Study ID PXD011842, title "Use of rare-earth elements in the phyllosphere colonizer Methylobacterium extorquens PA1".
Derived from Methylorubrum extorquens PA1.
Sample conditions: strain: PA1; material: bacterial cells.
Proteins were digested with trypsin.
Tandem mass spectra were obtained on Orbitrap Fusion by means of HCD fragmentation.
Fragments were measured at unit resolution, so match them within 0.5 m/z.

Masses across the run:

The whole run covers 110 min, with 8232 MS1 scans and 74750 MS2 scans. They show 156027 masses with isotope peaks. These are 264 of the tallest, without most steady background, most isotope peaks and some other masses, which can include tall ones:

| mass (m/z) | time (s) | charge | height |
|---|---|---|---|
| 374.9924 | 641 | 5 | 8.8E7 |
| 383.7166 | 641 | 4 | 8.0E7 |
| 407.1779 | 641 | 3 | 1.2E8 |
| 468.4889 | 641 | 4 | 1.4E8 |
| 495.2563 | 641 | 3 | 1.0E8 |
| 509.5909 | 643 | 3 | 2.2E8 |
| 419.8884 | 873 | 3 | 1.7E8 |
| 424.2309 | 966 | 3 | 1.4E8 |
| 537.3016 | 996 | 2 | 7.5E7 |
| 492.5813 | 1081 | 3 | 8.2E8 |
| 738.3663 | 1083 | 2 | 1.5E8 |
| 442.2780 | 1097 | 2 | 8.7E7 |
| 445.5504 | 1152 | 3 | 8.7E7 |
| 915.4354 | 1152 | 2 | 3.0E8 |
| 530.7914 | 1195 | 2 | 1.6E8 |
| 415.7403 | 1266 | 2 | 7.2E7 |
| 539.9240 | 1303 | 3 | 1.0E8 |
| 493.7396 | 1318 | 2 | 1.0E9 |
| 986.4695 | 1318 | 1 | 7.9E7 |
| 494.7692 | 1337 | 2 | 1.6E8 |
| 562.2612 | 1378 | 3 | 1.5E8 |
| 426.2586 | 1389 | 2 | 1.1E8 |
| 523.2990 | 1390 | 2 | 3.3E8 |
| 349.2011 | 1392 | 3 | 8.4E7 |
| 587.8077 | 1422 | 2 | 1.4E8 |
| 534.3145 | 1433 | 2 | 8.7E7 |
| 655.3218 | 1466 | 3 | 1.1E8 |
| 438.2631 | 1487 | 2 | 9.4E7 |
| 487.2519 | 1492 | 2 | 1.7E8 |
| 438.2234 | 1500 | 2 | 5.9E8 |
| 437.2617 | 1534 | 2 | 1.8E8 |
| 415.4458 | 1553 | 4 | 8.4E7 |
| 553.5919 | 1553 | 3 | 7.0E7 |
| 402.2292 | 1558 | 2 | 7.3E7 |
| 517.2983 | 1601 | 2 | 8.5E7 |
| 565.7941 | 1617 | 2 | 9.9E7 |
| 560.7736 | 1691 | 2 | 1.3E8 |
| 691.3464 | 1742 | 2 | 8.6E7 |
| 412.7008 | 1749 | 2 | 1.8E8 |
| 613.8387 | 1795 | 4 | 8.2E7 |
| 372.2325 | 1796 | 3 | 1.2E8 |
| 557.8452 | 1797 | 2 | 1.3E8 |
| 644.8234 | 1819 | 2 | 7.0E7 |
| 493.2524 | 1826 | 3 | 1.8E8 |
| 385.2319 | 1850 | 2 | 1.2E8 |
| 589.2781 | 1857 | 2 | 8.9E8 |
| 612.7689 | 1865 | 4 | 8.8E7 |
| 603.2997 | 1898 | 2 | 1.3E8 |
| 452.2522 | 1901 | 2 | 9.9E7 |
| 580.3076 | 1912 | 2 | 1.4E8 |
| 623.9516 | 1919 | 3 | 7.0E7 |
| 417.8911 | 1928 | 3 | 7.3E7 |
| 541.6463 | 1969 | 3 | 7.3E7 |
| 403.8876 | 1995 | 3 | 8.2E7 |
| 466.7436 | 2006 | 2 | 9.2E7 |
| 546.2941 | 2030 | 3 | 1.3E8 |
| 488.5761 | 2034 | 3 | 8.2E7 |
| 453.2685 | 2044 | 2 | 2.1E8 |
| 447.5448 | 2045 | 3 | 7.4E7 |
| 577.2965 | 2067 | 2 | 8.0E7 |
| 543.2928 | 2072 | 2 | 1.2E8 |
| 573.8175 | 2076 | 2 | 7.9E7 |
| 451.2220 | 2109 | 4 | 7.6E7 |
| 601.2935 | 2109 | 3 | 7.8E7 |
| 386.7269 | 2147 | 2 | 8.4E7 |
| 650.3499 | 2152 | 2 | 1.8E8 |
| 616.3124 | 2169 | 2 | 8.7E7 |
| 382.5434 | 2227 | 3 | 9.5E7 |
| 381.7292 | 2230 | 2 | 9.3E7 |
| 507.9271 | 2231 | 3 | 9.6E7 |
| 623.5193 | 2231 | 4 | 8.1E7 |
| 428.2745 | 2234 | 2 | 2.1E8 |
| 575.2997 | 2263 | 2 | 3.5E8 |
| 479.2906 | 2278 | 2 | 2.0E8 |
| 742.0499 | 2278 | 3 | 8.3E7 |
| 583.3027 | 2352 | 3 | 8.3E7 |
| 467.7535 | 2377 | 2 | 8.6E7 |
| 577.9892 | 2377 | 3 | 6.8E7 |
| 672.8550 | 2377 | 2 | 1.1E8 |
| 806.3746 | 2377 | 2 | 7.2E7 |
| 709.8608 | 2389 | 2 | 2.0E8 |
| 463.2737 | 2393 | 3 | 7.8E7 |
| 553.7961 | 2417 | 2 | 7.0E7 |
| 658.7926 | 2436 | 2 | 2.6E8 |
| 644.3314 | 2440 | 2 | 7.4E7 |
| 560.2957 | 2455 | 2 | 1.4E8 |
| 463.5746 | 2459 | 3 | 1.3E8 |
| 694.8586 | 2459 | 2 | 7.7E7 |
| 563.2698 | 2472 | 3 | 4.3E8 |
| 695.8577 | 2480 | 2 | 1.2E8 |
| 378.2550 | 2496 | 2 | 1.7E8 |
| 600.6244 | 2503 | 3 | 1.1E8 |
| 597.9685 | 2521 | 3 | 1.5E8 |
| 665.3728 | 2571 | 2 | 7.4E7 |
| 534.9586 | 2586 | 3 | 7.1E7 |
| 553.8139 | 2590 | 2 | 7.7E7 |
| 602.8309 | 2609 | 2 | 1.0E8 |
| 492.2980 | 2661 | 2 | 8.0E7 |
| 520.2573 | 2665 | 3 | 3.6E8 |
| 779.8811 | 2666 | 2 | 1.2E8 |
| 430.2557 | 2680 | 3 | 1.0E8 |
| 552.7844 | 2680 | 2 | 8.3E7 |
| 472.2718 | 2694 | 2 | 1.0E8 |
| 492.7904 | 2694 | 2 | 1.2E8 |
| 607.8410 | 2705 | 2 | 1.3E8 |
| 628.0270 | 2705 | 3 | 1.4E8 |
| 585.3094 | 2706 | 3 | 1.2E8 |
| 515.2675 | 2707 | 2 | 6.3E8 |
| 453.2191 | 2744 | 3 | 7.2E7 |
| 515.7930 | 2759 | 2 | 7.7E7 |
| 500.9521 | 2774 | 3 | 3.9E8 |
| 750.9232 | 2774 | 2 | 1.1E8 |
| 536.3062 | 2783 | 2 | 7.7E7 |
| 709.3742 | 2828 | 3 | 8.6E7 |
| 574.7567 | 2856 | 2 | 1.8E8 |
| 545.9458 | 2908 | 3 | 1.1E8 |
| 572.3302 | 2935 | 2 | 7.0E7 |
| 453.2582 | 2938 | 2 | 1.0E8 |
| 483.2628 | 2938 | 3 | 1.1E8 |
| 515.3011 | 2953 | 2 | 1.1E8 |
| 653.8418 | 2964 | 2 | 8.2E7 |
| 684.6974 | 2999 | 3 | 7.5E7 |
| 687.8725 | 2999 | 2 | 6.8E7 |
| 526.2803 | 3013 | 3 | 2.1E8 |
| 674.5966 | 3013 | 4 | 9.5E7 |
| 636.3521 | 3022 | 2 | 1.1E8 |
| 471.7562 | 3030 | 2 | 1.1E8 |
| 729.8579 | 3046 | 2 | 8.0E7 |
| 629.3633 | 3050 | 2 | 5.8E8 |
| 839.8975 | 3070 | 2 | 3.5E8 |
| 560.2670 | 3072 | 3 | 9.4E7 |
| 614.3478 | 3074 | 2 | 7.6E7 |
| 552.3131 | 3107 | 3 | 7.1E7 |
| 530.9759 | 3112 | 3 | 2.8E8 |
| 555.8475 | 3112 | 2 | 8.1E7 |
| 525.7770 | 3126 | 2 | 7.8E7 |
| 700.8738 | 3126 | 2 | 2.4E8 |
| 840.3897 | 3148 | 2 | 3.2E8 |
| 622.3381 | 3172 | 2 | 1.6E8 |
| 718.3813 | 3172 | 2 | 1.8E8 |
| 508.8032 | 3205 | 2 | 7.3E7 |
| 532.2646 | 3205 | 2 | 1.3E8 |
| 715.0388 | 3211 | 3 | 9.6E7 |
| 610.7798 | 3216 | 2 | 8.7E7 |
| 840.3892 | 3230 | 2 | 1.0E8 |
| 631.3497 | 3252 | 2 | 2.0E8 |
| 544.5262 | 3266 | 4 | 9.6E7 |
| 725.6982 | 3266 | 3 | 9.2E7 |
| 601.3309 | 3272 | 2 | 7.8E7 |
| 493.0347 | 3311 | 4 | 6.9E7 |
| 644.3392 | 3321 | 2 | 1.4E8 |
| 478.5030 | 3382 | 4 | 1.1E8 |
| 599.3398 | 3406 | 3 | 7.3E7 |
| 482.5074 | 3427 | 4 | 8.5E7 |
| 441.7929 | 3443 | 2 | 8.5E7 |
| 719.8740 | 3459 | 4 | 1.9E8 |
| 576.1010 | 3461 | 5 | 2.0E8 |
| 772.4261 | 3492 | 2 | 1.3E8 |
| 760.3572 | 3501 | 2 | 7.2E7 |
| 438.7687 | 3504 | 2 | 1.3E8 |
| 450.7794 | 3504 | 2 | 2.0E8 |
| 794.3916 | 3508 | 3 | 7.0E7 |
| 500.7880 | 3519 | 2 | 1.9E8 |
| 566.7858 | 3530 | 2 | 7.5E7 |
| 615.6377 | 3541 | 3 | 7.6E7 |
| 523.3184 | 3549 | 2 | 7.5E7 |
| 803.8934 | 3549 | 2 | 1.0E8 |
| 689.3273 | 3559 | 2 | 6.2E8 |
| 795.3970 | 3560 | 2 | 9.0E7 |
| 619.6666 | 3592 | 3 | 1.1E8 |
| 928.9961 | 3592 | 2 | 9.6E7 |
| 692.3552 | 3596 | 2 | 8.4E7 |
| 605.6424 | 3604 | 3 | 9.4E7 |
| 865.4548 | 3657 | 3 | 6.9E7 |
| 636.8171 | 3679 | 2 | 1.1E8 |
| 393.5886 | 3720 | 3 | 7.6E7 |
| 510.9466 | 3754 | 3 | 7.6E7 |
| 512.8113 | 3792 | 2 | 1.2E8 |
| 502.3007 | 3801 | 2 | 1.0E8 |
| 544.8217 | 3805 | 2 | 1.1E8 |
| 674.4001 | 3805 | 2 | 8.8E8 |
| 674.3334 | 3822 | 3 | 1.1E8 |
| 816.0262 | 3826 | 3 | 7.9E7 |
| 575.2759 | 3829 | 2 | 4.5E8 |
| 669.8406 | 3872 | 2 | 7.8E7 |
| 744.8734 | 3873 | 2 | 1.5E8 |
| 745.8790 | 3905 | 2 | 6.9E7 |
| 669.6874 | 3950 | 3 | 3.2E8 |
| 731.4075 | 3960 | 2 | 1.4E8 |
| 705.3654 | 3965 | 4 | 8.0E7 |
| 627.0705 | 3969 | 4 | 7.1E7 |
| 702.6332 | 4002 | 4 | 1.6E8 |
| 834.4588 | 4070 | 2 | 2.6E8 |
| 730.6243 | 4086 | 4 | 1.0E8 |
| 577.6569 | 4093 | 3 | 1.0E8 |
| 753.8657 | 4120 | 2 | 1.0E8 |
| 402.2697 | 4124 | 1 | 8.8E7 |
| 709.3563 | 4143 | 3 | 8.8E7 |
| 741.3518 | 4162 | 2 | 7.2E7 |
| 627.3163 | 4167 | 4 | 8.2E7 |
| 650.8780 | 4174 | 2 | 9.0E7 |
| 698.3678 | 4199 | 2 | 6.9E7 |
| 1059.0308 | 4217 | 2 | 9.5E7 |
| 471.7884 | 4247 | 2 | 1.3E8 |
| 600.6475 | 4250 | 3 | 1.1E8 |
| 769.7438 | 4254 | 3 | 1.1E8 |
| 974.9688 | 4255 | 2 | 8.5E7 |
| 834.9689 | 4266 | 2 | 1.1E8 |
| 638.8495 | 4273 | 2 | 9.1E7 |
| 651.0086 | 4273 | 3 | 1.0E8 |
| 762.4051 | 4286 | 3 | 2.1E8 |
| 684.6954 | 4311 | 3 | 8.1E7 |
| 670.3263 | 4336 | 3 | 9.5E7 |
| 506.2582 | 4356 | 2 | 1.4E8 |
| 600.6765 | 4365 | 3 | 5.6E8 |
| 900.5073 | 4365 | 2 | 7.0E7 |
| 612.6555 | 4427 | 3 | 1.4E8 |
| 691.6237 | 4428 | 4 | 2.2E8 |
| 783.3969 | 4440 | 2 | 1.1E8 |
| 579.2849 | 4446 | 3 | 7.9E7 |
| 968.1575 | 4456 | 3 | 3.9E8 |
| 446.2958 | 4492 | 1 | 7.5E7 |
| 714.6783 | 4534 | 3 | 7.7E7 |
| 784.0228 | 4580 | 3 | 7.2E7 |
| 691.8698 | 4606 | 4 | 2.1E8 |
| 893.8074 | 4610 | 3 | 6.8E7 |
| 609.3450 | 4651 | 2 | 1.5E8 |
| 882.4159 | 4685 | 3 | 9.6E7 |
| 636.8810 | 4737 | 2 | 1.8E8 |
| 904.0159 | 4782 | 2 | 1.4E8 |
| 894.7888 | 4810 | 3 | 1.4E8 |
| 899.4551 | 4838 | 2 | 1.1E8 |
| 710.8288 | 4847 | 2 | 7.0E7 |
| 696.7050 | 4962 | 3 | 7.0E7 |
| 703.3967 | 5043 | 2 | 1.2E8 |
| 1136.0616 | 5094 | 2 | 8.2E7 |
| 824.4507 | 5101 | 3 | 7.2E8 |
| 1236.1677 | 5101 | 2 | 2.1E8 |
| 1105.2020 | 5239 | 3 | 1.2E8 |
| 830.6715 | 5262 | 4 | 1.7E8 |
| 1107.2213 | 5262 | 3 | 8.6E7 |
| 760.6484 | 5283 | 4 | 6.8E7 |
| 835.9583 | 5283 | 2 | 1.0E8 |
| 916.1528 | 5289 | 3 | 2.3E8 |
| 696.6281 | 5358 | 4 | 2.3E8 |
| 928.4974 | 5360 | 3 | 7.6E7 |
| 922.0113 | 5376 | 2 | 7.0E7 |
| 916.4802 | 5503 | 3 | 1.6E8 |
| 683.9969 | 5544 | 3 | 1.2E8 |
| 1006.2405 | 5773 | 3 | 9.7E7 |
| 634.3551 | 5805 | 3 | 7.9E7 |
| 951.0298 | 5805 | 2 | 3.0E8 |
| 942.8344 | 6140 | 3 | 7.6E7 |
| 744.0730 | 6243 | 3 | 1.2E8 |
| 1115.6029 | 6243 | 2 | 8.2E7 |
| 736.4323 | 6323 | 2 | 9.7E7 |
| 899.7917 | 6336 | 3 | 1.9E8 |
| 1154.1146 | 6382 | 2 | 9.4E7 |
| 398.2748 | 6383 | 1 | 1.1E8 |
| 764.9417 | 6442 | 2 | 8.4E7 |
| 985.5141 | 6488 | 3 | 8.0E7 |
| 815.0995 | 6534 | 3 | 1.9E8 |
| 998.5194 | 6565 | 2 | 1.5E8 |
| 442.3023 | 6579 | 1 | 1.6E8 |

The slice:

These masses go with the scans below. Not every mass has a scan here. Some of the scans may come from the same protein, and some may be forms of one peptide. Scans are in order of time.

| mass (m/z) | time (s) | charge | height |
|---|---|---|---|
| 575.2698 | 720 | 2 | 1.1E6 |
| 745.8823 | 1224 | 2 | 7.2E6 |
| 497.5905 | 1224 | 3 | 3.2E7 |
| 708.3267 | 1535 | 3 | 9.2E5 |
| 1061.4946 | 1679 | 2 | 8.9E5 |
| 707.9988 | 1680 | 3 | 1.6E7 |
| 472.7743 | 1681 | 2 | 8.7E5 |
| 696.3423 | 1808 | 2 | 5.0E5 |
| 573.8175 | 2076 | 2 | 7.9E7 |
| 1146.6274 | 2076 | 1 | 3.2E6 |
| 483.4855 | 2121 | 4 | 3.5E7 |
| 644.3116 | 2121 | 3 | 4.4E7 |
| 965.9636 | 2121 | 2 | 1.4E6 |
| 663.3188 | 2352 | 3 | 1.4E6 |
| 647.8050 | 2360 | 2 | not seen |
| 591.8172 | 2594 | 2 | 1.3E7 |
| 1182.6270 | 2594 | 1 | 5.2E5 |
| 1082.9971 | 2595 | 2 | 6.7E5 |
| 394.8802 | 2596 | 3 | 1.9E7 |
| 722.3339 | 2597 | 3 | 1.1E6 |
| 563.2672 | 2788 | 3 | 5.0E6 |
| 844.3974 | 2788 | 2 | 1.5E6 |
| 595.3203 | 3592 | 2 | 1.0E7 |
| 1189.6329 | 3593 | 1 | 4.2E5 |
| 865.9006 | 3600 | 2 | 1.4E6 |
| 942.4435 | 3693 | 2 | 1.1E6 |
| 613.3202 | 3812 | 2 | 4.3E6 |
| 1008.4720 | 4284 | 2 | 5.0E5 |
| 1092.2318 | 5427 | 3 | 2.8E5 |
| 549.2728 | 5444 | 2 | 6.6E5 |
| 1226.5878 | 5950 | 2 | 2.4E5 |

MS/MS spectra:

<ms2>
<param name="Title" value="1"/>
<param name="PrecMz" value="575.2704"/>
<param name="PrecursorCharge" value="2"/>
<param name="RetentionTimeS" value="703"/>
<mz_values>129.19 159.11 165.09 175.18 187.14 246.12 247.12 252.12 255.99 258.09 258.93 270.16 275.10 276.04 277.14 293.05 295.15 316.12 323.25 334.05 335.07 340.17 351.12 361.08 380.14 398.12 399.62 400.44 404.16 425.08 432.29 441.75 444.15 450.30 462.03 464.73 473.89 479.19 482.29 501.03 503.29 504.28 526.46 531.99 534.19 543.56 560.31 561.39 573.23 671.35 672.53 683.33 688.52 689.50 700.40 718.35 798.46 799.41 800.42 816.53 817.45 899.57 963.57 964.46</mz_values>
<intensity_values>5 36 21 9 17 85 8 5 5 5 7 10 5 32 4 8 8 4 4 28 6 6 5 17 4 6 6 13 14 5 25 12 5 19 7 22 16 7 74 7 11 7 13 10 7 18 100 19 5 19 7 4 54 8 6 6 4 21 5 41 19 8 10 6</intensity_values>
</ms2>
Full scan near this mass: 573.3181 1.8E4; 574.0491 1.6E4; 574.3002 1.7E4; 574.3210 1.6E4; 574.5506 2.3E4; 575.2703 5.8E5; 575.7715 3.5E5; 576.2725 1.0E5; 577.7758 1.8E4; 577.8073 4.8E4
What it could be:
1. SVM(ox)QQGAADAR | firm, 99%
From: Granule-associated protein (gap, A0A1S1P557, Methylorubrum extorquens)
Peak identities:
- a2, 159.11
- y1, 175.18
- b2, 187.14
- y2, 246.12
- y5^2+, 252.12
- b3-H2O, 316.12
- b3, 334.05
- y3, 361.08
- y4, 432.29
- b4-H2O, 444.15
- b4, 462.03
- y9^2+, 482.29
- y5, 503.29
- y10^2+, 531.99
- y6, 560.31
- y6 M+1, 561.39
- b5-NH3, 573.23
- y7-NH3, 671.35
- y7-NH3 M+1, 672.53
- y7, 688.52
- y7 M+1, 689.50
- b7-H2O, 700.40
- b7, 718.35
- y8-H2O, 798.46
- y8-NH3, 799.41
- y8-NH3 M+1, 800.42
- y8, 816.53
- y8 M+1, 817.45
- y9, 963.57
- y9 M+1, 964.46

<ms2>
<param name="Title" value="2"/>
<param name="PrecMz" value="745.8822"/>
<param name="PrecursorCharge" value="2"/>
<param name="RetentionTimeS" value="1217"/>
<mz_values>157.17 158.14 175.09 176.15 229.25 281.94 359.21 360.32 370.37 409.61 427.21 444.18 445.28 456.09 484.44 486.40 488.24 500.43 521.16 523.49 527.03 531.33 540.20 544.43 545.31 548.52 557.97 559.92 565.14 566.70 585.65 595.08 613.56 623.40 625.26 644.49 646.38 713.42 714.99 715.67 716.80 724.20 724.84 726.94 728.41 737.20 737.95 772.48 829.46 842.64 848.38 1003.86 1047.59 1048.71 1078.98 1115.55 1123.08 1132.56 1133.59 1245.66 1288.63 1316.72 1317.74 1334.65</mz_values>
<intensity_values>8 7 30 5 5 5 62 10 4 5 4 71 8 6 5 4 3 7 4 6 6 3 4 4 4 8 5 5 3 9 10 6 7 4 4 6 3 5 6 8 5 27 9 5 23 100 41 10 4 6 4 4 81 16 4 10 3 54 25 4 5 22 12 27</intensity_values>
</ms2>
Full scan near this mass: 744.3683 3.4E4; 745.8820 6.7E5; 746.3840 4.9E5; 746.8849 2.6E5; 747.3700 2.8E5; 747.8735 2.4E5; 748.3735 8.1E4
What it could be:
1. RTADTVQGSTDLAR | firm, 99%
From: Granule-associated protein (gap, A0A1S1P557, Methylorubrum extorquens)
Peak identities:
- y1-H2O, 157.17
- y1, 175.09
- y3, 359.21
- b4-NH3, 427.21
- b4, 444.18
- b4 M+1, 445.28
- b5, 545.31
- b11^2+, 566.70
- p-H2O^2+, 737.20
- b7, 772.48
- y10, 1047.59
- y10 M+1, 1048.71
- b11-NH3, 1115.55
- b11, 1132.56
- b11 M+1, 1133.59
- b12, 1245.66
- a13, 1288.63
- b13, 1316.72
- b13 M+1, 1317.74
- y13, 1334.65

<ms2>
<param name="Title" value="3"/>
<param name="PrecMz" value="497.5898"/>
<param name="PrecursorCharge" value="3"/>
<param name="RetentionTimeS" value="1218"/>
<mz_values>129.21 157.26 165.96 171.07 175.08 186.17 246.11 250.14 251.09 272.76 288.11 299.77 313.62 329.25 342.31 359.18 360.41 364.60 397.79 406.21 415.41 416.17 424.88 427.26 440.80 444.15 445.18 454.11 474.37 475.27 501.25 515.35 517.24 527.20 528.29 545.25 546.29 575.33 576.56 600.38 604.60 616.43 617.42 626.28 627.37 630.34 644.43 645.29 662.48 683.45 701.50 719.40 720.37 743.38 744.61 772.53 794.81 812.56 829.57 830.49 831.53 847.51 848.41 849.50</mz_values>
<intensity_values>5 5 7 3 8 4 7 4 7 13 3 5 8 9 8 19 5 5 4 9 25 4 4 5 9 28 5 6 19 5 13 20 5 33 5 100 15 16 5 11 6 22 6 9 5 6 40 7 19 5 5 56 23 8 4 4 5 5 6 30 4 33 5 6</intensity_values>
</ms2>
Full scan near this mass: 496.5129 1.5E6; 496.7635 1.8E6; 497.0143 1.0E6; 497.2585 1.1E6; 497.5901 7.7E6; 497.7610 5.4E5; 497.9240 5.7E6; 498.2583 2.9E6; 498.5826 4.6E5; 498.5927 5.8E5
Same neutral mass as scan 2, at another charge and at about the same time. Shared peaks include scan 2's b4, b5, b7, y1 and y3.
What it could be:
1. RTADTVQGSTDLAR | firm, 99%
From: Granule-associated protein (gap, A0A1S1P557, Methylorubrum extorquens)
Peak identities:
- a1, 129.21
- y1, 175.08
- y2, 246.11
- b3, 329.25
- y3, 359.18
- b8-H2O^2+, 406.21
- b8^2+ or y8-H2O^2+, 415.41
- b4-NH3, 427.26
- b4, 444.15
- b4 M+1, 445.18
- y4, 474.37
- y4 M+1, 475.27
- y10-H2O^2+, 515.35
- b5-H2O, 527.20
- b5, 545.25
- b5 M+1, 546.29
- y5, 575.33
- a6, 616.43
- b6-H2O, 626.28
- b6, 644.43
- b6 M+1, 645.29
- y6, 662.48
- y7, 719.40
- y7 M+1, 720.37
- b7, 772.53
- y8, 847.51
- y8 M+1, 848.41

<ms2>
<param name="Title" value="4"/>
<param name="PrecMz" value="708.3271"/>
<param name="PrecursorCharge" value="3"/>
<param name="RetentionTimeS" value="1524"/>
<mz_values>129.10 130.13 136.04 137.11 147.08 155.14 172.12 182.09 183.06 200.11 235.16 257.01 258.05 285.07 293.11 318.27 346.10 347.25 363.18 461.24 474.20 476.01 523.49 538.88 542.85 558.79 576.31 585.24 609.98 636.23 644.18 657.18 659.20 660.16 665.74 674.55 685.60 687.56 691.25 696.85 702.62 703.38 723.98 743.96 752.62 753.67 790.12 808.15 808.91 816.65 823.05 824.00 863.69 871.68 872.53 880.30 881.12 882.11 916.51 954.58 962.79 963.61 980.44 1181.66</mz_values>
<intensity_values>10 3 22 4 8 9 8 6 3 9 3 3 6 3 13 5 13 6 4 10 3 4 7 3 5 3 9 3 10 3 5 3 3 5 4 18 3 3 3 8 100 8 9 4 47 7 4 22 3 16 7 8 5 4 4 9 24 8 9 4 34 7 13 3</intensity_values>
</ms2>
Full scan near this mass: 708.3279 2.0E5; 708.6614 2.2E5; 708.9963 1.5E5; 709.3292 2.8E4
What it could be:
1. QAYEQGVETARENAN(deam)DAQK | fair, 80%
2. QAYEQGVETARENANDAQ(deam)K | speculative, 10%
3. QAYEQGVETAREN(deam)ANDAQK | speculative, 5%
From: Granule-associated protein (gap, A0A1S1P557, Methylorubrum extorquens)
Peak identities (first sequence):
- y1-H2O, 129.10
- imm Y, 136.04
- y1, 147.08
- a2, 172.12
- b2, 200.11
- b3-NH3 or y3, 346.10
- b3, 363.18
- y4, 461.24
- b4-H2O, 474.20
- y5, 576.31
- y11^2+, 609.98
- b6-H2O, 659.20
- y12^2+, 674.55
- p-H2O^3+, 702.62
- y13^2+, 723.98
- y14^2+, 752.62
- y15^2+, 816.65
- y16^2+, 881.12
- y17^2+, 962.79

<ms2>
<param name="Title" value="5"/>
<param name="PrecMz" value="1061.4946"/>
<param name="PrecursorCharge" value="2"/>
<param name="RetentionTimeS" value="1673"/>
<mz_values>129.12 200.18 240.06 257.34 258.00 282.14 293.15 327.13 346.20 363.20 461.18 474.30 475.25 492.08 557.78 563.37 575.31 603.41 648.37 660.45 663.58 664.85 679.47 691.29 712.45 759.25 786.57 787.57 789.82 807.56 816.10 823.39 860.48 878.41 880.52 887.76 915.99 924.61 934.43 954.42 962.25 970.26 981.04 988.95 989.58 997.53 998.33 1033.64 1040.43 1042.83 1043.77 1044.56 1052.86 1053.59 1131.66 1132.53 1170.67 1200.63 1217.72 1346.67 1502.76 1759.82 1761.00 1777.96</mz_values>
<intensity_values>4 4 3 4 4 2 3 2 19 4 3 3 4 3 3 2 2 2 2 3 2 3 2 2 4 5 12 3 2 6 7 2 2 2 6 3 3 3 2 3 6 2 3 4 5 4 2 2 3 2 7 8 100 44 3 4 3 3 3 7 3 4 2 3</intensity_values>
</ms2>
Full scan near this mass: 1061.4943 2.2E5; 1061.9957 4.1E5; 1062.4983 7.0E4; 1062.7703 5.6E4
What it could be:
1. QAYEQGVETARENANDAQK | firm, 99%
From: Granule-associated protein (gap, A0A1S1P557, Methylorubrum extorquens)
Peak identities:
- y1-H2O, 129.12
- b2, 200.18
- y3 or b3-NH3, 346.20
- b3, 363.20
- y4, 461.18
- b4-H2O, 474.30
- b4-NH3, 475.25
- y5, 575.31
- b5-NH3, 603.41
- b7-NH3, 759.25
- y15^2+, 816.10
- y18^2+, 997.53
- p-H2O^2+, 1052.86
- y11-NH3, 1200.63
- y11, 1217.72
- y12, 1346.67
- y14, 1502.76

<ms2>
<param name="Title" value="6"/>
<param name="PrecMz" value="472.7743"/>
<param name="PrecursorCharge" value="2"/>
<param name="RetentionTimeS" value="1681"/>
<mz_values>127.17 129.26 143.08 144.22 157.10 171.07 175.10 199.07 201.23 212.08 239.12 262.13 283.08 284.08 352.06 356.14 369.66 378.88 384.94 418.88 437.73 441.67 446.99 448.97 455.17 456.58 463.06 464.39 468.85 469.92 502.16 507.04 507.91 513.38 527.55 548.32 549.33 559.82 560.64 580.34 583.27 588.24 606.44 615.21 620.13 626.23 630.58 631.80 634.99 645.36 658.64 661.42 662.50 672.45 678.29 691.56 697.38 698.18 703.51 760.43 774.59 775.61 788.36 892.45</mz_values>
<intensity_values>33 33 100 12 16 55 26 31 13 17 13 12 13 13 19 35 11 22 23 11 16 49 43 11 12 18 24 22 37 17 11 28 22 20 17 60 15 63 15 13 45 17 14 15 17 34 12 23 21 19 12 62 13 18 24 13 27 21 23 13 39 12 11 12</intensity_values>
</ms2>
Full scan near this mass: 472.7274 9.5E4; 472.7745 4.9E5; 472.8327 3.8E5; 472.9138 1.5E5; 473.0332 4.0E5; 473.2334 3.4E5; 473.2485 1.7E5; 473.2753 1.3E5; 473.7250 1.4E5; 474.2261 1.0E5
What it could be:
1. AVIITGAGDK | firm, 99%
From: 3-hydroxybutyryl-CoA dehydratase (croA, A0A2N9AJA3, Methylorubrum extorquens)
Peak identities:
- a2, 143.08
- b2, 171.07
- y2, 262.13
- y5, 446.99
- y6, 548.32
- y6 M+1, 549.33
- b7, 626.23
- y7, 661.42
- y7 M+1, 662.50
- y8, 774.59
- y8 M+1, 775.61

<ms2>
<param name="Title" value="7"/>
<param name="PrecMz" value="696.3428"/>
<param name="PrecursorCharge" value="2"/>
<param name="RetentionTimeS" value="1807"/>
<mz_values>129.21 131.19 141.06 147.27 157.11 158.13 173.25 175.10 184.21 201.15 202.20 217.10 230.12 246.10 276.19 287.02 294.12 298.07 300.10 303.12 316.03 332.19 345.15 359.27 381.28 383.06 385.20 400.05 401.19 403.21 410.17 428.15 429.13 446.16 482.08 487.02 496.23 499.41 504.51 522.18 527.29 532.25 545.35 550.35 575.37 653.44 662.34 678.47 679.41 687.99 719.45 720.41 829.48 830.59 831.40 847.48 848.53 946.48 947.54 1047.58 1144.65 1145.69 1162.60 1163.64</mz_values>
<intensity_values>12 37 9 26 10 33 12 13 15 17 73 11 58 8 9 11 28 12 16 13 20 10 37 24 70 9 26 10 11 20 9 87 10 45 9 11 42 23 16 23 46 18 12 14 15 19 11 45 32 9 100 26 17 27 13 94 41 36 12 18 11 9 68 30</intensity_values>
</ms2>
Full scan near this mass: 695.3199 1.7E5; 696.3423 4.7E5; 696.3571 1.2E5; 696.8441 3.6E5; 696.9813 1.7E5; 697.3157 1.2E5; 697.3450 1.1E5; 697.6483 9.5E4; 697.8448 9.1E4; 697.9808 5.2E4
Against scan 3, this peptide measures about 99.08 Da lighter. The peaks in common include scan 3's y1, y2, y3, y5, y6, y7 and y8. Shifted by that mass: scan 3's b3 to 230.12 (b2 here), b4 to 345.15 (b3 here), b5 to 446.16 (b4 here), b6 to 545.35 (b5 here).
What it could be:
1. (cam)-TADTVQGSTDLAR | fair, 75%
From: Granule-associated protein (gap, A0A1S1P557, Methylorubrum extorquens), if the peptide is right
Peak identities:
- a1, 131.19
- y1-H2O, 157.11
- y1-NH3, 158.13
- y1, 175.10
- a2, 202.20
- b2, 230.12
- y2, 246.10
- b3, 345.15
- y3, 359.27
- b4-H2O, 428.15
- b4-H2O M+1, 429.13
- b4, 446.16
- b5-H2O, 527.29
- b5, 545.35
- y5, 575.37
- y6, 662.34
- y7, 719.45
- y7 M+1, 720.41
- y8-H2O, 829.48
- y8, 847.48
- y8 M+1, 848.53
- y9, 946.48
- y9 M+1, 947.54
- y10, 1047.58
- y11, 1162.60
- y11 M+1, 1163.64

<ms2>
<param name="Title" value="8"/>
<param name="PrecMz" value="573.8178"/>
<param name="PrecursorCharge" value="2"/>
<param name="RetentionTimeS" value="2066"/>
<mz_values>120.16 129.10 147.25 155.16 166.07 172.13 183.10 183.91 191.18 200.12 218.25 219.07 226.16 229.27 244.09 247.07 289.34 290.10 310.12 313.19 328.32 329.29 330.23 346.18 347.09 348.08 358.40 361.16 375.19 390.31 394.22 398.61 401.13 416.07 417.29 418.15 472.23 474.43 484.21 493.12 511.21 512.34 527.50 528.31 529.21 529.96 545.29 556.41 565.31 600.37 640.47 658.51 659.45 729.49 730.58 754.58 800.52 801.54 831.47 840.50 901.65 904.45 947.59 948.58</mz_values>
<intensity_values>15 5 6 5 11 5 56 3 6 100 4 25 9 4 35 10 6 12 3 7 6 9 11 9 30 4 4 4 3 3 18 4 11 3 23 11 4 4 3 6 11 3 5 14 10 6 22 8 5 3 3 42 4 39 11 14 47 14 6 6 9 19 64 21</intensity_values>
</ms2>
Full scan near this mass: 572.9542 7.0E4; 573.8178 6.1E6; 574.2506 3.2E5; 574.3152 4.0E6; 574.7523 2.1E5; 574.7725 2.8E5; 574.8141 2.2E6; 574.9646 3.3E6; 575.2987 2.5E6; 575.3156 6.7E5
What it could be:
1. AQFAAIQAQAK | firm, 99%
From: Granule-associated protein (gap, A0A1S1P557, Methylorubrum extorquens)
Peak identities:
- imm F, 120.16
- y1-H2O, 129.10
- y1, 147.25
- a2, 172.13
- b2-NH3, 183.10
- b2, 200.12
- y2, 218.25
- y3-H2O, 328.32
- b3-H2O or y3-NH3, 329.29
- b3-NH3, 330.23
- y3, 346.18
- b3, 347.09
- a4, 390.31
- b4-NH3 or y8^2+, 401.13
- y4, 417.29
- b5-NH3, 472.23
- y9^2+, 474.43
- y5-NH3, 528.31
- y5, 545.29
- y6-H2O, 640.47
- y6, 658.51
- y6 M+1, 659.45
- y7, 729.49
- y8, 800.52
- y9, 947.59
- y9 M+1, 948.58

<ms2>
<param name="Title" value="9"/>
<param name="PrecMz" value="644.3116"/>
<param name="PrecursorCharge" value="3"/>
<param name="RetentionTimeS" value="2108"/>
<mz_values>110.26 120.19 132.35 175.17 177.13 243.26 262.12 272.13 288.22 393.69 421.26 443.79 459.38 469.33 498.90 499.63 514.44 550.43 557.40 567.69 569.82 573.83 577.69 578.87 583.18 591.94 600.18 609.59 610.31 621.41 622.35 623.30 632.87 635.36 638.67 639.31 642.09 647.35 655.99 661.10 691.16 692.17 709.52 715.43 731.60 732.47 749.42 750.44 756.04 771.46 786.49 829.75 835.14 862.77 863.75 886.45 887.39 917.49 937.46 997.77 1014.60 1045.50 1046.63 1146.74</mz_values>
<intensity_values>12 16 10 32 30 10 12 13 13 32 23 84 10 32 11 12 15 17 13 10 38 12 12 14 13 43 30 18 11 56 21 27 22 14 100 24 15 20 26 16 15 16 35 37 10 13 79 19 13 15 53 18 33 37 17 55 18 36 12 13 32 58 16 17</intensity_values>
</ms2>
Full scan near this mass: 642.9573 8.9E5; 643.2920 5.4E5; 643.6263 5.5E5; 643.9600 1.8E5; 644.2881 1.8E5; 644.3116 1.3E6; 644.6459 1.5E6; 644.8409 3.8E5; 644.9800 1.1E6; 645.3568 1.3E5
What it could be:
1. SRDVQEAMQHQAEFVR | firm, 99%
From: Granule-associated protein (gap, A0A1S1P557, Methylorubrum extorquens)
Peak identities:
- imm H, 110.26
- imm F, 120.19
- y1, 175.17
- b7^2+, 393.69
- y3, 421.26
- y7^2+, 443.79
- b8^2+, 459.38
- b9-H2O^2+, 514.44
- y4, 550.43
- b10^2+, 591.94
- y5, 621.41
- y5 M+1, 622.35
- p-H2O^3+, 638.67
- b11^2+, 655.99
- b6, 715.43
- y6-NH3, 732.47
- y6, 749.42
- y6 M+1, 750.44
- b13^2+, 756.04
- b7, 786.49
- b14^2+, 829.75
- y7, 886.45
- y7 M+1, 887.39
- b8, 917.49
- y8, 1014.60
- b9, 1045.50
- b9 M+1, 1046.63

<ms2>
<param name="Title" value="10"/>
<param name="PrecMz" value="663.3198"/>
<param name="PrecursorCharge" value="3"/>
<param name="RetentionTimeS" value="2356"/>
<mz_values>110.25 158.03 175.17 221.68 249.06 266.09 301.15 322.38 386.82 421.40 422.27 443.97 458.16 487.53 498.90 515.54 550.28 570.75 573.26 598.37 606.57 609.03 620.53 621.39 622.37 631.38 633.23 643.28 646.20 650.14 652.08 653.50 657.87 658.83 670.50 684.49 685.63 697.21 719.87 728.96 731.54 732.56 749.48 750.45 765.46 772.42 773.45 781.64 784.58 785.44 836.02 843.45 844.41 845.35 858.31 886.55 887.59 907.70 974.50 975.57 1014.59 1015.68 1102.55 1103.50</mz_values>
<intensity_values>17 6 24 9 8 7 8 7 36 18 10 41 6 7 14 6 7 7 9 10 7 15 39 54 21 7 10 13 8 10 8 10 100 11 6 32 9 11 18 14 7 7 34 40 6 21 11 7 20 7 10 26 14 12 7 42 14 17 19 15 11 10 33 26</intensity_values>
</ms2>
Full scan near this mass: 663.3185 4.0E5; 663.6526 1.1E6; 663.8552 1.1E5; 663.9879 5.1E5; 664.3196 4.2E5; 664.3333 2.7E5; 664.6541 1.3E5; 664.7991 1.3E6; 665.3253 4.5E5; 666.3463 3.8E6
What it could be:
1. (cam)-SRDVQEAMQHQAEFVR | tentative, 45%
From: Granule-associated protein (gap, A0A1S1P557, Methylorubrum extorquens), if the peptide is right
Peak identities:
- imm H, 110.25
- y1, 175.17
- b2, 301.15
- b5^2+, 322.38
- b6^2+, 386.82
- y3, 421.40
- y7^2+, 443.97
- y8-H2O^2+, 498.90
- y4, 550.28
- y9^2+, 573.26
- y10^2+, 609.03
- b10^2+, 620.53
- y5, 621.39
- y5 M+1, 622.37
- b5, 643.28
- b11^2+, 684.49
- b12^2+, 719.87
- y6-H2O, 731.54
- y6, 749.48
- b6, 772.42
- b6 M+1, 773.45
- b13^2+, 784.58
- b7, 843.45
- y7, 886.55
- y7 M+1, 887.59
- b15^2+, 907.70
- b8, 974.50
- b8 M+1, 975.57
- y8, 1014.59
- b9, 1102.55
- b9 M+1, 1103.50

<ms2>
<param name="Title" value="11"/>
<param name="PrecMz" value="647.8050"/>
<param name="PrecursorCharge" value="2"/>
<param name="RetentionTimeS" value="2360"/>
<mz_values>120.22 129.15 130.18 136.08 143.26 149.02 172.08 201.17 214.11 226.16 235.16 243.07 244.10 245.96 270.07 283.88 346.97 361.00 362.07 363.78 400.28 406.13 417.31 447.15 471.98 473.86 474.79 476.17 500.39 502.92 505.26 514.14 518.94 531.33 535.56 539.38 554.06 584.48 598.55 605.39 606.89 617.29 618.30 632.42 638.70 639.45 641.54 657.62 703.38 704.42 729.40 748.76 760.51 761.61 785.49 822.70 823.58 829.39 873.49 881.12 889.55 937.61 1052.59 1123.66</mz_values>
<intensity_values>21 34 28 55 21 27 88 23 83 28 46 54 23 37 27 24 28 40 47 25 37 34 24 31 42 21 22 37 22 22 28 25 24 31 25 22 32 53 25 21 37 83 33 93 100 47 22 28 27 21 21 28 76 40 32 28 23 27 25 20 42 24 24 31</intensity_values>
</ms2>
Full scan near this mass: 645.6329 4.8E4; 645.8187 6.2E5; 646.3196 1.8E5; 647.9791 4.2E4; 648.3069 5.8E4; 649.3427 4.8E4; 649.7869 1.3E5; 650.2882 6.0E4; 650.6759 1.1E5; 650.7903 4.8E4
What it could be:
1. (carb)-QAYEQGVETAR | good, 90%
From: Granule-associated protein (gap, A0A1S1P557, Methylorubrum extorquens)
Peak identities:
- imm Y, 136.08
- b1, 172.08
- b2-NH3, 226.16
- b2, 243.07
- y2, 245.96
- y3, 346.97
- b3, 406.13
- y4, 476.17
- y6, 632.42
- p-H2O^2+, 638.70
- b6-NH3, 703.38
- y7, 760.51
- y7 M+1, 761.61
- y8, 889.55
- y9, 1052.59
- y10, 1123.66

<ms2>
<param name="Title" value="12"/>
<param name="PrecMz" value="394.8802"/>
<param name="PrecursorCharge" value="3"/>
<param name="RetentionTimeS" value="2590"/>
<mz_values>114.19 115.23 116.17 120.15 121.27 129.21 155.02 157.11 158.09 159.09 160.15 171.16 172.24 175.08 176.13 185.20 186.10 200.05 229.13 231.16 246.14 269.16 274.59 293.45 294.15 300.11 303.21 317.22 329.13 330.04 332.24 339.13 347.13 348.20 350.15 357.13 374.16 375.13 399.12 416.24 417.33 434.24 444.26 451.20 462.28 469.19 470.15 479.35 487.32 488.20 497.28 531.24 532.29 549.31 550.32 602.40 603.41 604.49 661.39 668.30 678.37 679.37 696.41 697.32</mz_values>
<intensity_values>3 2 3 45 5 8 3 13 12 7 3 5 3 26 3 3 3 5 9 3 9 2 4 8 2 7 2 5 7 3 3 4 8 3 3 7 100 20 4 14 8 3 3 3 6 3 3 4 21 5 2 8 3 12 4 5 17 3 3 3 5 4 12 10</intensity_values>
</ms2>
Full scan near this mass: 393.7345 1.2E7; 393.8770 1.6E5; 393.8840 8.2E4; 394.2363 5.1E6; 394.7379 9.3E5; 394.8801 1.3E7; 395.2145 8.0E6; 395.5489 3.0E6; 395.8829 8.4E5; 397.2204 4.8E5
What it could be:
1. KAFDSFIGAAR | firm, 99%
From: Granule-associated protein (gap, A0A1S1P557, Methylorubrum extorquens)
Peak identities:
- imm F, 120.15
- y1-H2O, 157.11
- y1, 175.08
- b2, 200.05
- y2-NH3, 229.13
- y2, 246.14
- y3, 317.22
- b3, 347.13
- y4, 374.16
- y4 M+1, 375.13
- b4-H2O, 444.26
- b4, 462.28
- y5, 487.32
- y5 M+1, 488.20
- b5, 549.31
- b5 M+1, 550.32
- b6, 696.41

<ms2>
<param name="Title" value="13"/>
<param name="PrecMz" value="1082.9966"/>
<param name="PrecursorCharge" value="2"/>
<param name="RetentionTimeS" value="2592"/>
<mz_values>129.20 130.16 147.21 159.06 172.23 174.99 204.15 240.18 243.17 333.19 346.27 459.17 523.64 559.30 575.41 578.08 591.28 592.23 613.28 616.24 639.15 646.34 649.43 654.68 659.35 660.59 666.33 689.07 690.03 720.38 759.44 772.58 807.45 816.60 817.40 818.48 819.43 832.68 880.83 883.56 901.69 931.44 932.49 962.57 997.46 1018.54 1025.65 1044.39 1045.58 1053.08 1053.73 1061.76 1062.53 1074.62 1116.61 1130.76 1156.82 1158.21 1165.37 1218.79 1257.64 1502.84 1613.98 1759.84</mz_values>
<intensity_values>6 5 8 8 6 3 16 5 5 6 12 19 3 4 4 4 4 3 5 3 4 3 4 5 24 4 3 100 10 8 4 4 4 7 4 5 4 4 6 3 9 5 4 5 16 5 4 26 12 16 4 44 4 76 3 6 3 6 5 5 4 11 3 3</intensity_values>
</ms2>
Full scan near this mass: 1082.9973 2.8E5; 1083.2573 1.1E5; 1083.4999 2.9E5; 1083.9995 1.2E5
Against scan 5, the neutral mass is about 43.00 Da heavier. Recurring here: that scan's y5, y14 and y18^2+. Moved by the same mass: that scan's b2 to 243.17.
What it could be:
1. (carb)-QAYEQGVETARENANDAQK | good, 90%
From: Granule-associated protein (gap, A0A1S1P557, Methylorubrum extorquens)
Peak identities:
- y1-H2O, 129.20
- y1, 147.21
- b1, 172.23
- b2, 243.17
- y3, 346.27
- y5, 575.41
- b6, 720.38
- b7, 819.43
- b16-H2O^2+, 901.69
- b8-NH3, 931.44
- y18^2+, 997.46
- y9, 1045.58
- y10, 1116.61
- y14, 1502.84
- y16, 1759.84

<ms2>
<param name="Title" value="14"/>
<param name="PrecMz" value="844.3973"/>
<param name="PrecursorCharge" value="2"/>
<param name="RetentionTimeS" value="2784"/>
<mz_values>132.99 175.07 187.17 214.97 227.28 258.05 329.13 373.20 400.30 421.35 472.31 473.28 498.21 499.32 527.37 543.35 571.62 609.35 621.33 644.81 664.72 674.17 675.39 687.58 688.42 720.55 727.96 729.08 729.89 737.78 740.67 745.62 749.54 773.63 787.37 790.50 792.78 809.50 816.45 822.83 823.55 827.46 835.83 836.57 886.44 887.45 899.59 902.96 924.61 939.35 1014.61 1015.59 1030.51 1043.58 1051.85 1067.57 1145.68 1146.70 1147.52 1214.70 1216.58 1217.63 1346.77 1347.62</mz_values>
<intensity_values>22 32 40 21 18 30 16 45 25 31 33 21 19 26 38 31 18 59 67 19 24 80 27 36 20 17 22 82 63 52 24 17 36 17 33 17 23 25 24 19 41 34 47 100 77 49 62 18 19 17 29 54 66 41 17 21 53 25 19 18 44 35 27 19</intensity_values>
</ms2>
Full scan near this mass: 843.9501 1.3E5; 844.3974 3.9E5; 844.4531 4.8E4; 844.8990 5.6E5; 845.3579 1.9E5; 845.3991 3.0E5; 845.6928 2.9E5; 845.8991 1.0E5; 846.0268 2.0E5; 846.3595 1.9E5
Relative to scan 9, the neutral mass is about 243.13 Da lighter. The peaks in common include that scan's y1, y3, y5, y6, y7 and y8. Moved by the same mass: scan 9's b6 to 472.31 (b4 here), b7 to 543.35 (b5 here), b8 to 674.17 (b6 here).
What it could be:
1. DVQEAMQHQAEFVR | firm, 99%
From: Granule-associated protein (gap, A0A1S1P557, Methylorubrum extorquens)
Peak identities:
- y1, 175.07
- a2, 187.17
- b2, 214.97
- y3, 421.35
- b4, 472.31
- b5, 543.35
- y5, 621.33
- b6, 674.17
- y12^2+, 737.78
- y6, 749.54
- y13^2+, 787.37
- p-H2O^2+, 835.83
- y7, 886.44
- y7 M+1, 887.45
- b8, 939.35
- y8, 1014.61
- b9, 1067.57
- y9, 1145.68
- y9 M+1, 1146.70
- y10, 1216.58
- y10 M+1, 1217.63

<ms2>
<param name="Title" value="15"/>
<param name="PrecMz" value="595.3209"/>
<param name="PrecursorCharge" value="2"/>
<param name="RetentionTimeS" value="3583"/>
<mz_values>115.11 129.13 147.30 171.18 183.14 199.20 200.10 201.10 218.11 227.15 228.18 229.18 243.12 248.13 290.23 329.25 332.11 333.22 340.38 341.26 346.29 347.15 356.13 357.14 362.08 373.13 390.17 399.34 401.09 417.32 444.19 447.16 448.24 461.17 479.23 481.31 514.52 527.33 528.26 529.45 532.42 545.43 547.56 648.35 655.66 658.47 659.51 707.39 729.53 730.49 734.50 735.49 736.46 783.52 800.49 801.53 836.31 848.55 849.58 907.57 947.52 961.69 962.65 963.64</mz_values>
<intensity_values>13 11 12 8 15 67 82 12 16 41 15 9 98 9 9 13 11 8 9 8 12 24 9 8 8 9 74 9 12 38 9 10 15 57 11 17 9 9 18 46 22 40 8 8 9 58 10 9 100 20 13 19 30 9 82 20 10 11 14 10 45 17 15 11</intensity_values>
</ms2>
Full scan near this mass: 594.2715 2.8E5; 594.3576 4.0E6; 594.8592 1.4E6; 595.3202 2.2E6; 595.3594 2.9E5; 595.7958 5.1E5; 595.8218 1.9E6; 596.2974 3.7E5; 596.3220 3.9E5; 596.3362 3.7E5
Against scan 8, this peptide measures about 43.01 Da heavier. The peaks in common include scan 8's y2, y3, y4, y5, y6, y7, y8 and y9. Shifted by that mass: scan 8's b2 to 243.12, b3 to 390.17.
What it could be:
1. (carb)-AQFAAIQAQAK | good, 90%
From: Granule-associated protein (gap, A0A1S1P557, Methylorubrum extorquens)
Peak identities:
- b1, 115.11
- y1-H2O, 129.13
- y1, 147.30
- y2-H2O, 200.10
- y2, 218.11
- b2, 243.12
- y3-NH3, 329.25
- y3, 346.29
- a3, 362.08
- b3-NH3, 373.13
- b3, 390.17
- y4-H2O, 399.34
- y4, 417.32
- b4-NH3, 444.19
- b4, 461.17
- y5-NH3, 528.26
- b5, 532.42
- y5, 545.43
- y6, 658.47
- y6 M+1, 659.51
- y7, 729.53
- y7 M+1, 730.49
- y8, 800.49
- y8 M+1, 801.53
- y9, 947.52

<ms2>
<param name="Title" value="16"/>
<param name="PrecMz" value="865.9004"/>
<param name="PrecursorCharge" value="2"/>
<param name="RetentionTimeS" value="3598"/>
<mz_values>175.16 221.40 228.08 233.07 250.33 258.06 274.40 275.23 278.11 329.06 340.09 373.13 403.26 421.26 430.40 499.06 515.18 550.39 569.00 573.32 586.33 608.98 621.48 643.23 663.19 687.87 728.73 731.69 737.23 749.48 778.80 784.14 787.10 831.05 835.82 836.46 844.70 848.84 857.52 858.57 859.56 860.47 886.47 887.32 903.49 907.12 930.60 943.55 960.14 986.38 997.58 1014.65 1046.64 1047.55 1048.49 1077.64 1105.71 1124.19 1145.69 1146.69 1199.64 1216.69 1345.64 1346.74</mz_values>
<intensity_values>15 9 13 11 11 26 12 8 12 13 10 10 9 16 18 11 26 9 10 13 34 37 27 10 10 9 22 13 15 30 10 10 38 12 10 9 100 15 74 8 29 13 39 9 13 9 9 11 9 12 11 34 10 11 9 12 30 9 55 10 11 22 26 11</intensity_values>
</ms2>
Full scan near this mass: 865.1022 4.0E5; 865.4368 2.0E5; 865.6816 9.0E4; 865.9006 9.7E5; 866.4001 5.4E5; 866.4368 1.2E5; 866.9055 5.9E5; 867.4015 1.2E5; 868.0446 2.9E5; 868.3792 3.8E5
Against scan 14, the neutral mass is about 43.01 Da heavier. The peaks in common include that scan's y3, y5, y6, y7, y8, y9, y10 and y13^2+. Moved by the same mass: that scan's b2 to 258.06, b4 to 515.18, b5 to 586.33.
What it could be:
1. (carb)-DVQEAMQHQAEFVR | fair, 80%
From: Granule-associated protein (gap, A0A1S1P557, Methylorubrum extorquens), if the peptide is right
Peak identities:
- y1, 175.16
- b2, 258.06
- y2, 274.40
- y3-H2O, 403.26
- y3, 421.26
- b4, 515.18
- y4, 550.39
- y9^2+, 573.32
- b5, 586.33
- y10^2+, 608.98
- y5, 621.48
- y6, 749.48
- y13^2+, 787.10
- y7, 886.47
- y7 M+1, 887.32
- y8-NH3, 997.58
- y8, 1014.65
- y9, 1145.69
- y9 M+1, 1146.69
- y10-NH3, 1199.64
- y10, 1216.69
- y11, 1345.64
- y11 M+1, 1346.74

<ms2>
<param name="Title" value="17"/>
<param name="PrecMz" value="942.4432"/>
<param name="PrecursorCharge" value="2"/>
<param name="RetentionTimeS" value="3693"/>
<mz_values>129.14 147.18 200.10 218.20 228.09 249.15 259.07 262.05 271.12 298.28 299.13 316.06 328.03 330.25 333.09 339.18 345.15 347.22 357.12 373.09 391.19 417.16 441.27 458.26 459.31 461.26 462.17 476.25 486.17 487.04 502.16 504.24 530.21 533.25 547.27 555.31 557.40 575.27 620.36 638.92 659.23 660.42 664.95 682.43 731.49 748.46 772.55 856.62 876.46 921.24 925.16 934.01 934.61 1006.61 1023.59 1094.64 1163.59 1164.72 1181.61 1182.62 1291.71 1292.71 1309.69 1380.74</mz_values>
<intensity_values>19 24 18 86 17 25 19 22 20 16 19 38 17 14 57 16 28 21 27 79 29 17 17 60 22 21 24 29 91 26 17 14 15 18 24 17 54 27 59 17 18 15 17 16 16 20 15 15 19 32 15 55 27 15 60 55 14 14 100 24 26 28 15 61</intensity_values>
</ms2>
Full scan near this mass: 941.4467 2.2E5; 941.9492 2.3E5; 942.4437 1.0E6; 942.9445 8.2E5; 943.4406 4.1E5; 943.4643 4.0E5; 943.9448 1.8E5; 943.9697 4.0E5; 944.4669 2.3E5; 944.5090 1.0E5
What it could be:
1. EFGGLAQSAFQQSAEN(deam)AK | firm, 99%
From: Granule-associated protein (gap, A0A1S1P557, Methylorubrum extorquens)
Peak identities:
- y1-H2O, 129.14
- y1, 147.18
- y2-H2O, 200.10
- y2, 218.20
- a2, 249.15
- b2-H2O, 259.07
- y3, 333.09
- b4-H2O, 373.09
- b4, 391.19
- y4, 462.17
- a5, 476.25
- b5-H2O, 486.17
- b5-H2O M+1, 487.04
- b5, 504.24
- y5, 533.25
- a6, 547.27
- b6-H2O, 557.40
- b6, 575.27
- y6, 620.36
- y7, 748.46
- b8-H2O, 772.55
- y8, 876.46
- y9, 1023.59
- y10, 1094.64
- y11-H2O, 1163.59
- y11, 1181.61
- y11 M+1, 1182.62
- y12-H2O, 1291.71
- y12-NH3, 1292.71
- y12, 1309.69
- y13, 1380.74

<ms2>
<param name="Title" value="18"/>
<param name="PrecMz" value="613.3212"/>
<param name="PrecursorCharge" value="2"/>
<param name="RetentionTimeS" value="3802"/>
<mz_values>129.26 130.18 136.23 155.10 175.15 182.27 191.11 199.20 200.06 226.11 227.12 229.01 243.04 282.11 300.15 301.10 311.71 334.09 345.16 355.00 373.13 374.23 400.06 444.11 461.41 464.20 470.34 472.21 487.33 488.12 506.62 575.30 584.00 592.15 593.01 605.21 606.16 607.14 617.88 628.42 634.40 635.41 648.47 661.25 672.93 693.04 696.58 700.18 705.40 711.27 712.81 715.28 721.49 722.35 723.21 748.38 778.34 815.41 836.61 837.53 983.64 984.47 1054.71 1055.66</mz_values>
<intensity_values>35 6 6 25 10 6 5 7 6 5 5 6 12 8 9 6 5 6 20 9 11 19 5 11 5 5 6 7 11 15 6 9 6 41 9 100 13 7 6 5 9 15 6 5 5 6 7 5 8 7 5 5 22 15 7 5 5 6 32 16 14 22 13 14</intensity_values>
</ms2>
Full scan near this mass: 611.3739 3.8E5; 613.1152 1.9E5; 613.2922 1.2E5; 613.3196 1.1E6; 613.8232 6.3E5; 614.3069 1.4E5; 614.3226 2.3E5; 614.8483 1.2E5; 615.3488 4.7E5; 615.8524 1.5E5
Relative to scan 12, the neutral mass is about 43.01 Da heavier. Shared peaks include that scan's y1 and y4. Shifted by that mass: scan 12's b2 to 243.04, b5 to 592.15.
What it could be:
1. (carb)-KAFDSFIGAAR | good, 85%
2. K(carb)AFDSFIGAAR | speculative, 5%
From: Granule-associated protein (gap, A0A1S1P557, Methylorubrum extorquens)
Peak identities (first sequence):
- y1, 175.15
- b2-NH3, 226.11
- b2, 243.04
- y3-NH3, 300.15
- b3-NH3, 373.13
- y4, 374.23
- y5-NH3, 470.34
- y5 or b4-H2O, 487.33
- b4-NH3, 488.12
- b5-NH3, 575.30
- b5, 592.15
- b5 M+1, 593.01
- p-NH3^2+, 605.21
- y6, 634.40
- y7, 721.49
- y8, 836.61
- y8 M+1, 837.53
- y9, 983.64
- y10, 1054.71

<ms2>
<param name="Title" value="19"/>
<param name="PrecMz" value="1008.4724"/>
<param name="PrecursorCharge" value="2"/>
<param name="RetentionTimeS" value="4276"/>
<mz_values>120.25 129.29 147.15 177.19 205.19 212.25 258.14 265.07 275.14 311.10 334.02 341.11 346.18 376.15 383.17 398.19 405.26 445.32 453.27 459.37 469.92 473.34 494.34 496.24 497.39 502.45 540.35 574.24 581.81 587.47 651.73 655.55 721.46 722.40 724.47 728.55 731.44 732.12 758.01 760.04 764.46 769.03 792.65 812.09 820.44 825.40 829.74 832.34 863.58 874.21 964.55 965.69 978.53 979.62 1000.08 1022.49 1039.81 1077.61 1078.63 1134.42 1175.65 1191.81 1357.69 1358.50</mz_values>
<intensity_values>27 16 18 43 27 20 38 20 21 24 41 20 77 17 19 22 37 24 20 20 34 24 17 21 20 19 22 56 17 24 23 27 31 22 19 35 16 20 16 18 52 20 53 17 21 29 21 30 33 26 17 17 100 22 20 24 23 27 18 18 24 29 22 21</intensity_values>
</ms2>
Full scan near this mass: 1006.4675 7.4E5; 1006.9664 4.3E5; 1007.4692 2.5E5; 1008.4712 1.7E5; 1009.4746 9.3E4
What it could be:
1. GFEYAEQNVN(deam)AAFDLAQK | firm, 98%
From: Granule-associated protein (gap, A0A1S1P557, Methylorubrum extorquens)
Peak identities:
- imm F, 120.25
- y1, 147.15
- a2, 177.19
- b2, 205.19
- y2, 275.14
- b3, 334.02
- y3, 346.18
- y4, 459.37
- a5, 540.35
- y5, 574.24
- y6, 721.46
- y7, 792.65
- b7, 825.40
- y8, 863.58
- y9, 978.53
- y9 M+1, 979.62
- y10, 1077.61
- y10 M+1, 1078.63
- y11, 1191.81

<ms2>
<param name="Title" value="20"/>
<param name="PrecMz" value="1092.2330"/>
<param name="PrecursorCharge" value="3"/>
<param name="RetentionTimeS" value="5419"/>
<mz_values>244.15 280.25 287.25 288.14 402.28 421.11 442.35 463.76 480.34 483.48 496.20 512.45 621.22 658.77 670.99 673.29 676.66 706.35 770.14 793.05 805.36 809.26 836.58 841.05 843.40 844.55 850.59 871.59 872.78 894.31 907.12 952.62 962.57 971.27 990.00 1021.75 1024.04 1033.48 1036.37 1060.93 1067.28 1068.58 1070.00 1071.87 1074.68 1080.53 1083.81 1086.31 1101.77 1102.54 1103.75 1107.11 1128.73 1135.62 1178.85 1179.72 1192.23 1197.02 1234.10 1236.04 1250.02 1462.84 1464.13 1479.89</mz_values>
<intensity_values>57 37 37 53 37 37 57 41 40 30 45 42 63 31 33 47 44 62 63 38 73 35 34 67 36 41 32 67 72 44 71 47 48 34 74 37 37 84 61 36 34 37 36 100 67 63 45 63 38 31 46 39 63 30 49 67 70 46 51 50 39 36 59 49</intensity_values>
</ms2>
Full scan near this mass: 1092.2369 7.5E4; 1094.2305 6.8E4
What it could be: no reliable match

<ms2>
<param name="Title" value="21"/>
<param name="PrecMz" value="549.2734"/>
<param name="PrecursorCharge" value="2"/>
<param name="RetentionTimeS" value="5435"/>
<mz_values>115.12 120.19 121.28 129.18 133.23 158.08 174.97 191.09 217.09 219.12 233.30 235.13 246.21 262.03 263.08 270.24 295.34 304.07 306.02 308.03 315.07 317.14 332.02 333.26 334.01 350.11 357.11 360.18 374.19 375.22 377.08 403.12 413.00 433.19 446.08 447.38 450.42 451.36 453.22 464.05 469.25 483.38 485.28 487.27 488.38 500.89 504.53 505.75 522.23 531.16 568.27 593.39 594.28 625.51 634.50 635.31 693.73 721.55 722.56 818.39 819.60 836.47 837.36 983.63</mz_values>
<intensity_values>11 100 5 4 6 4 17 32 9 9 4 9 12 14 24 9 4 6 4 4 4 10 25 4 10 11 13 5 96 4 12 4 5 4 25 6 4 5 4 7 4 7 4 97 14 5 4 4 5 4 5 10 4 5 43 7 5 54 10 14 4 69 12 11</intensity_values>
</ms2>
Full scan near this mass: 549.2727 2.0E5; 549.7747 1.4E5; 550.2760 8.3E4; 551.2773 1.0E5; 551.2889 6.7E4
Compared with scan 18, the neutral mass is about 128.10 Da lighter. Recurring here: that scan's y1, y4, y6, y7, y8 and y9. Shifted by that mass: scan 18's b2 to 115.12 (b1 here), b5 to 464.05 (b4 here).
What it could be:
1. (carb)-AFDSFIGAAR | good, 85%
From: Granule-associated protein (gap, A0A1S1P557, Methylorubrum extorquens)
Peak identities:
- b1, 115.12
- imm F, 120.19
- y1-NH3, 158.08
- y1, 174.97
- y2, 246.21
- b2, 262.03
- y3, 317.14
- y4-NH3, 357.11
- y4, 374.19
- y4 M+1, 375.22
- b3, 377.08
- b4-H2O, 446.08
- b4, 464.05
- y5-H2O, 469.25
- y5, 487.27
- y5 M+1, 488.38
- b5-H2O, 593.39
- b5-H2O M+1, 594.28
- y6, 634.50
- y6 M+1, 635.31
- y7, 721.55
- y7 M+1, 722.56
- y8-H2O, 818.39
- y8, 836.47
- y8 M+1, 837.36
- y9, 983.63

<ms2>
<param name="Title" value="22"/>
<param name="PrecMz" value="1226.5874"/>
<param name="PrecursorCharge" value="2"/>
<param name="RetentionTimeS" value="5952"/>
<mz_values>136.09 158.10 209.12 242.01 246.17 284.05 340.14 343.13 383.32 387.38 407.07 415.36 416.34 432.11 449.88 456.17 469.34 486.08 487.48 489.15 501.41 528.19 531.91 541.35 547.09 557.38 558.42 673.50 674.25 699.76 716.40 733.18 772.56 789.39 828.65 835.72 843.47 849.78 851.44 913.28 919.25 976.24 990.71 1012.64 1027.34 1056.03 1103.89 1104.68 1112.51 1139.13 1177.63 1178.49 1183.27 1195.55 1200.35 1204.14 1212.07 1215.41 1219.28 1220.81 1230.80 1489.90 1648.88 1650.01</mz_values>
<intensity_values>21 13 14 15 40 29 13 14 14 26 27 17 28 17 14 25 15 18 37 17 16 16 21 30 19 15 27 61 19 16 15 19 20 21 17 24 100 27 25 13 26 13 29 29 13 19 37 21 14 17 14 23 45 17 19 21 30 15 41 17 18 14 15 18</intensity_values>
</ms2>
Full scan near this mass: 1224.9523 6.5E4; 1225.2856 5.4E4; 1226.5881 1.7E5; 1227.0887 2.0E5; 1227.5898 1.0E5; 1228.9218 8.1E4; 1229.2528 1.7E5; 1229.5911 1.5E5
What it could be:
1. MNADAETASTDELLFAVDAAGIAR | firm, 99%
From: 3-hydroxybutyryl-CoA dehydratase (croA, A0A2N9AJA3, Methylorubrum extorquens)
Peak identities:
- y1-NH3, 158.10
- b2 or y2, 246.17
- b4-NH3, 415.36
- y4, 416.34
- b4, 432.11
- y5-H2O, 469.34
- b5-NH3, 486.08
- y5, 487.48
- y6-NH3, 541.35
- y6, 558.42
- y7, 673.50
- b7-NH3, 716.40
- b7, 733.18
- y8, 772.56
- y9, 843.47
- y10, 990.71
- y11, 1103.89
- y16, 1648.88
- y16 M+1, 1650.01

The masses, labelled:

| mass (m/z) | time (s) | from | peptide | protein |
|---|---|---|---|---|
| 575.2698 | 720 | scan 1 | SVM(ox)QQGAADAR | gap |
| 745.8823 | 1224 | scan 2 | RTADTVQGSTDLAR | gap |
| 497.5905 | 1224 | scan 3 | RTADTVQGSTDLAR | gap |
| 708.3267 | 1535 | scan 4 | QAYEQGVETARENAN(deam)DAQK (site uncertain) | gap |
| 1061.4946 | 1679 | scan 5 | QAYEQGVETARENANDAQK | gap |
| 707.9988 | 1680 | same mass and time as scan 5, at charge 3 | QAYEQGVETARENANDAQK | gap |
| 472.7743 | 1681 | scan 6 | AVIITGAGDK | croA |
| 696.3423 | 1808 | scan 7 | (cam)-TADTVQGSTDLAR (uncertain) | gap, if the peptide is right |
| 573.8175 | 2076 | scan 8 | AQFAAIQAQAK | gap |
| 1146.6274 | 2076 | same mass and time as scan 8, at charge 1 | AQFAAIQAQAK | gap |
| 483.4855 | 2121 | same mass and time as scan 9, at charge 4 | SRDVQEAMQHQAEFVR | gap |
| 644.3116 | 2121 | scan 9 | SRDVQEAMQHQAEFVR | gap |
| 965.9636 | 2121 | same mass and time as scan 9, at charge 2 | SRDVQEAMQHQAEFVR | gap |
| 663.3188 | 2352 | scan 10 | (cam)-SRDVQEAMQHQAEFVR (only a guess) | gap, if the peptide is right |
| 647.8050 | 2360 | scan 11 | (carb)-QAYEQGVETAR | gap |
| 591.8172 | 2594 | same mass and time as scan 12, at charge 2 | KAFDSFIGAAR | gap |
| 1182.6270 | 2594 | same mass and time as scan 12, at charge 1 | KAFDSFIGAAR | gap |
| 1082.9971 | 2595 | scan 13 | (carb)-QAYEQGVETARENANDAQK | gap |
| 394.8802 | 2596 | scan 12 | KAFDSFIGAAR | gap |
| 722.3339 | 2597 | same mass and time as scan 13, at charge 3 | (carb)-QAYEQGVETARENANDAQK | gap |
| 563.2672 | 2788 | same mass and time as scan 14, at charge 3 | DVQEAMQHQAEFVR | gap |
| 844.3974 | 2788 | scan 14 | DVQEAMQHQAEFVR | gap |
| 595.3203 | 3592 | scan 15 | (carb)-AQFAAIQAQAK | gap |
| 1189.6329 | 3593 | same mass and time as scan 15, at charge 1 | (carb)-AQFAAIQAQAK | gap |
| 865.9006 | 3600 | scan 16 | (carb)-DVQEAMQHQAEFVR (uncertain) | gap, if the peptide is right |
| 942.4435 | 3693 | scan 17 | EFGGLAQSAFQQSAEN(deam)AK | gap |
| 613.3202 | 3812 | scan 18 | (carb)-KAFDSFIGAAR (site uncertain) | gap |
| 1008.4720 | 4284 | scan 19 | GFEYAEQNVN(deam)AAFDLAQK | gap |
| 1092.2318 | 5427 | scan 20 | unknown | - |
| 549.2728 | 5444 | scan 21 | (carb)-AFDSFIGAAR | gap |
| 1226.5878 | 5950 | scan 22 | MNADAETASTDELLFAVDAAGIAR | croA |

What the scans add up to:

- Scans 1, 2, 3, 4, 5, 8, 9, 11, 12, 13, 14, 15, 17, 18, 19 and 21: 11 peptides of Granule-associated protein (gap, A0A1S1P557, Methylorubrum extorquens). These scans cover residues 26-50, 60-77 and 81-155 of its 158 residues. Scans 7, 10 and 16 may belong here too.
- Scans 6 and 22: 2 peptides of 3-hydroxybutyryl-CoA dehydratase (croA, A0A2N9AJA3, Methylorubrum extorquens). These scans cover residues 1-24 and 59-68 of its 275 residues.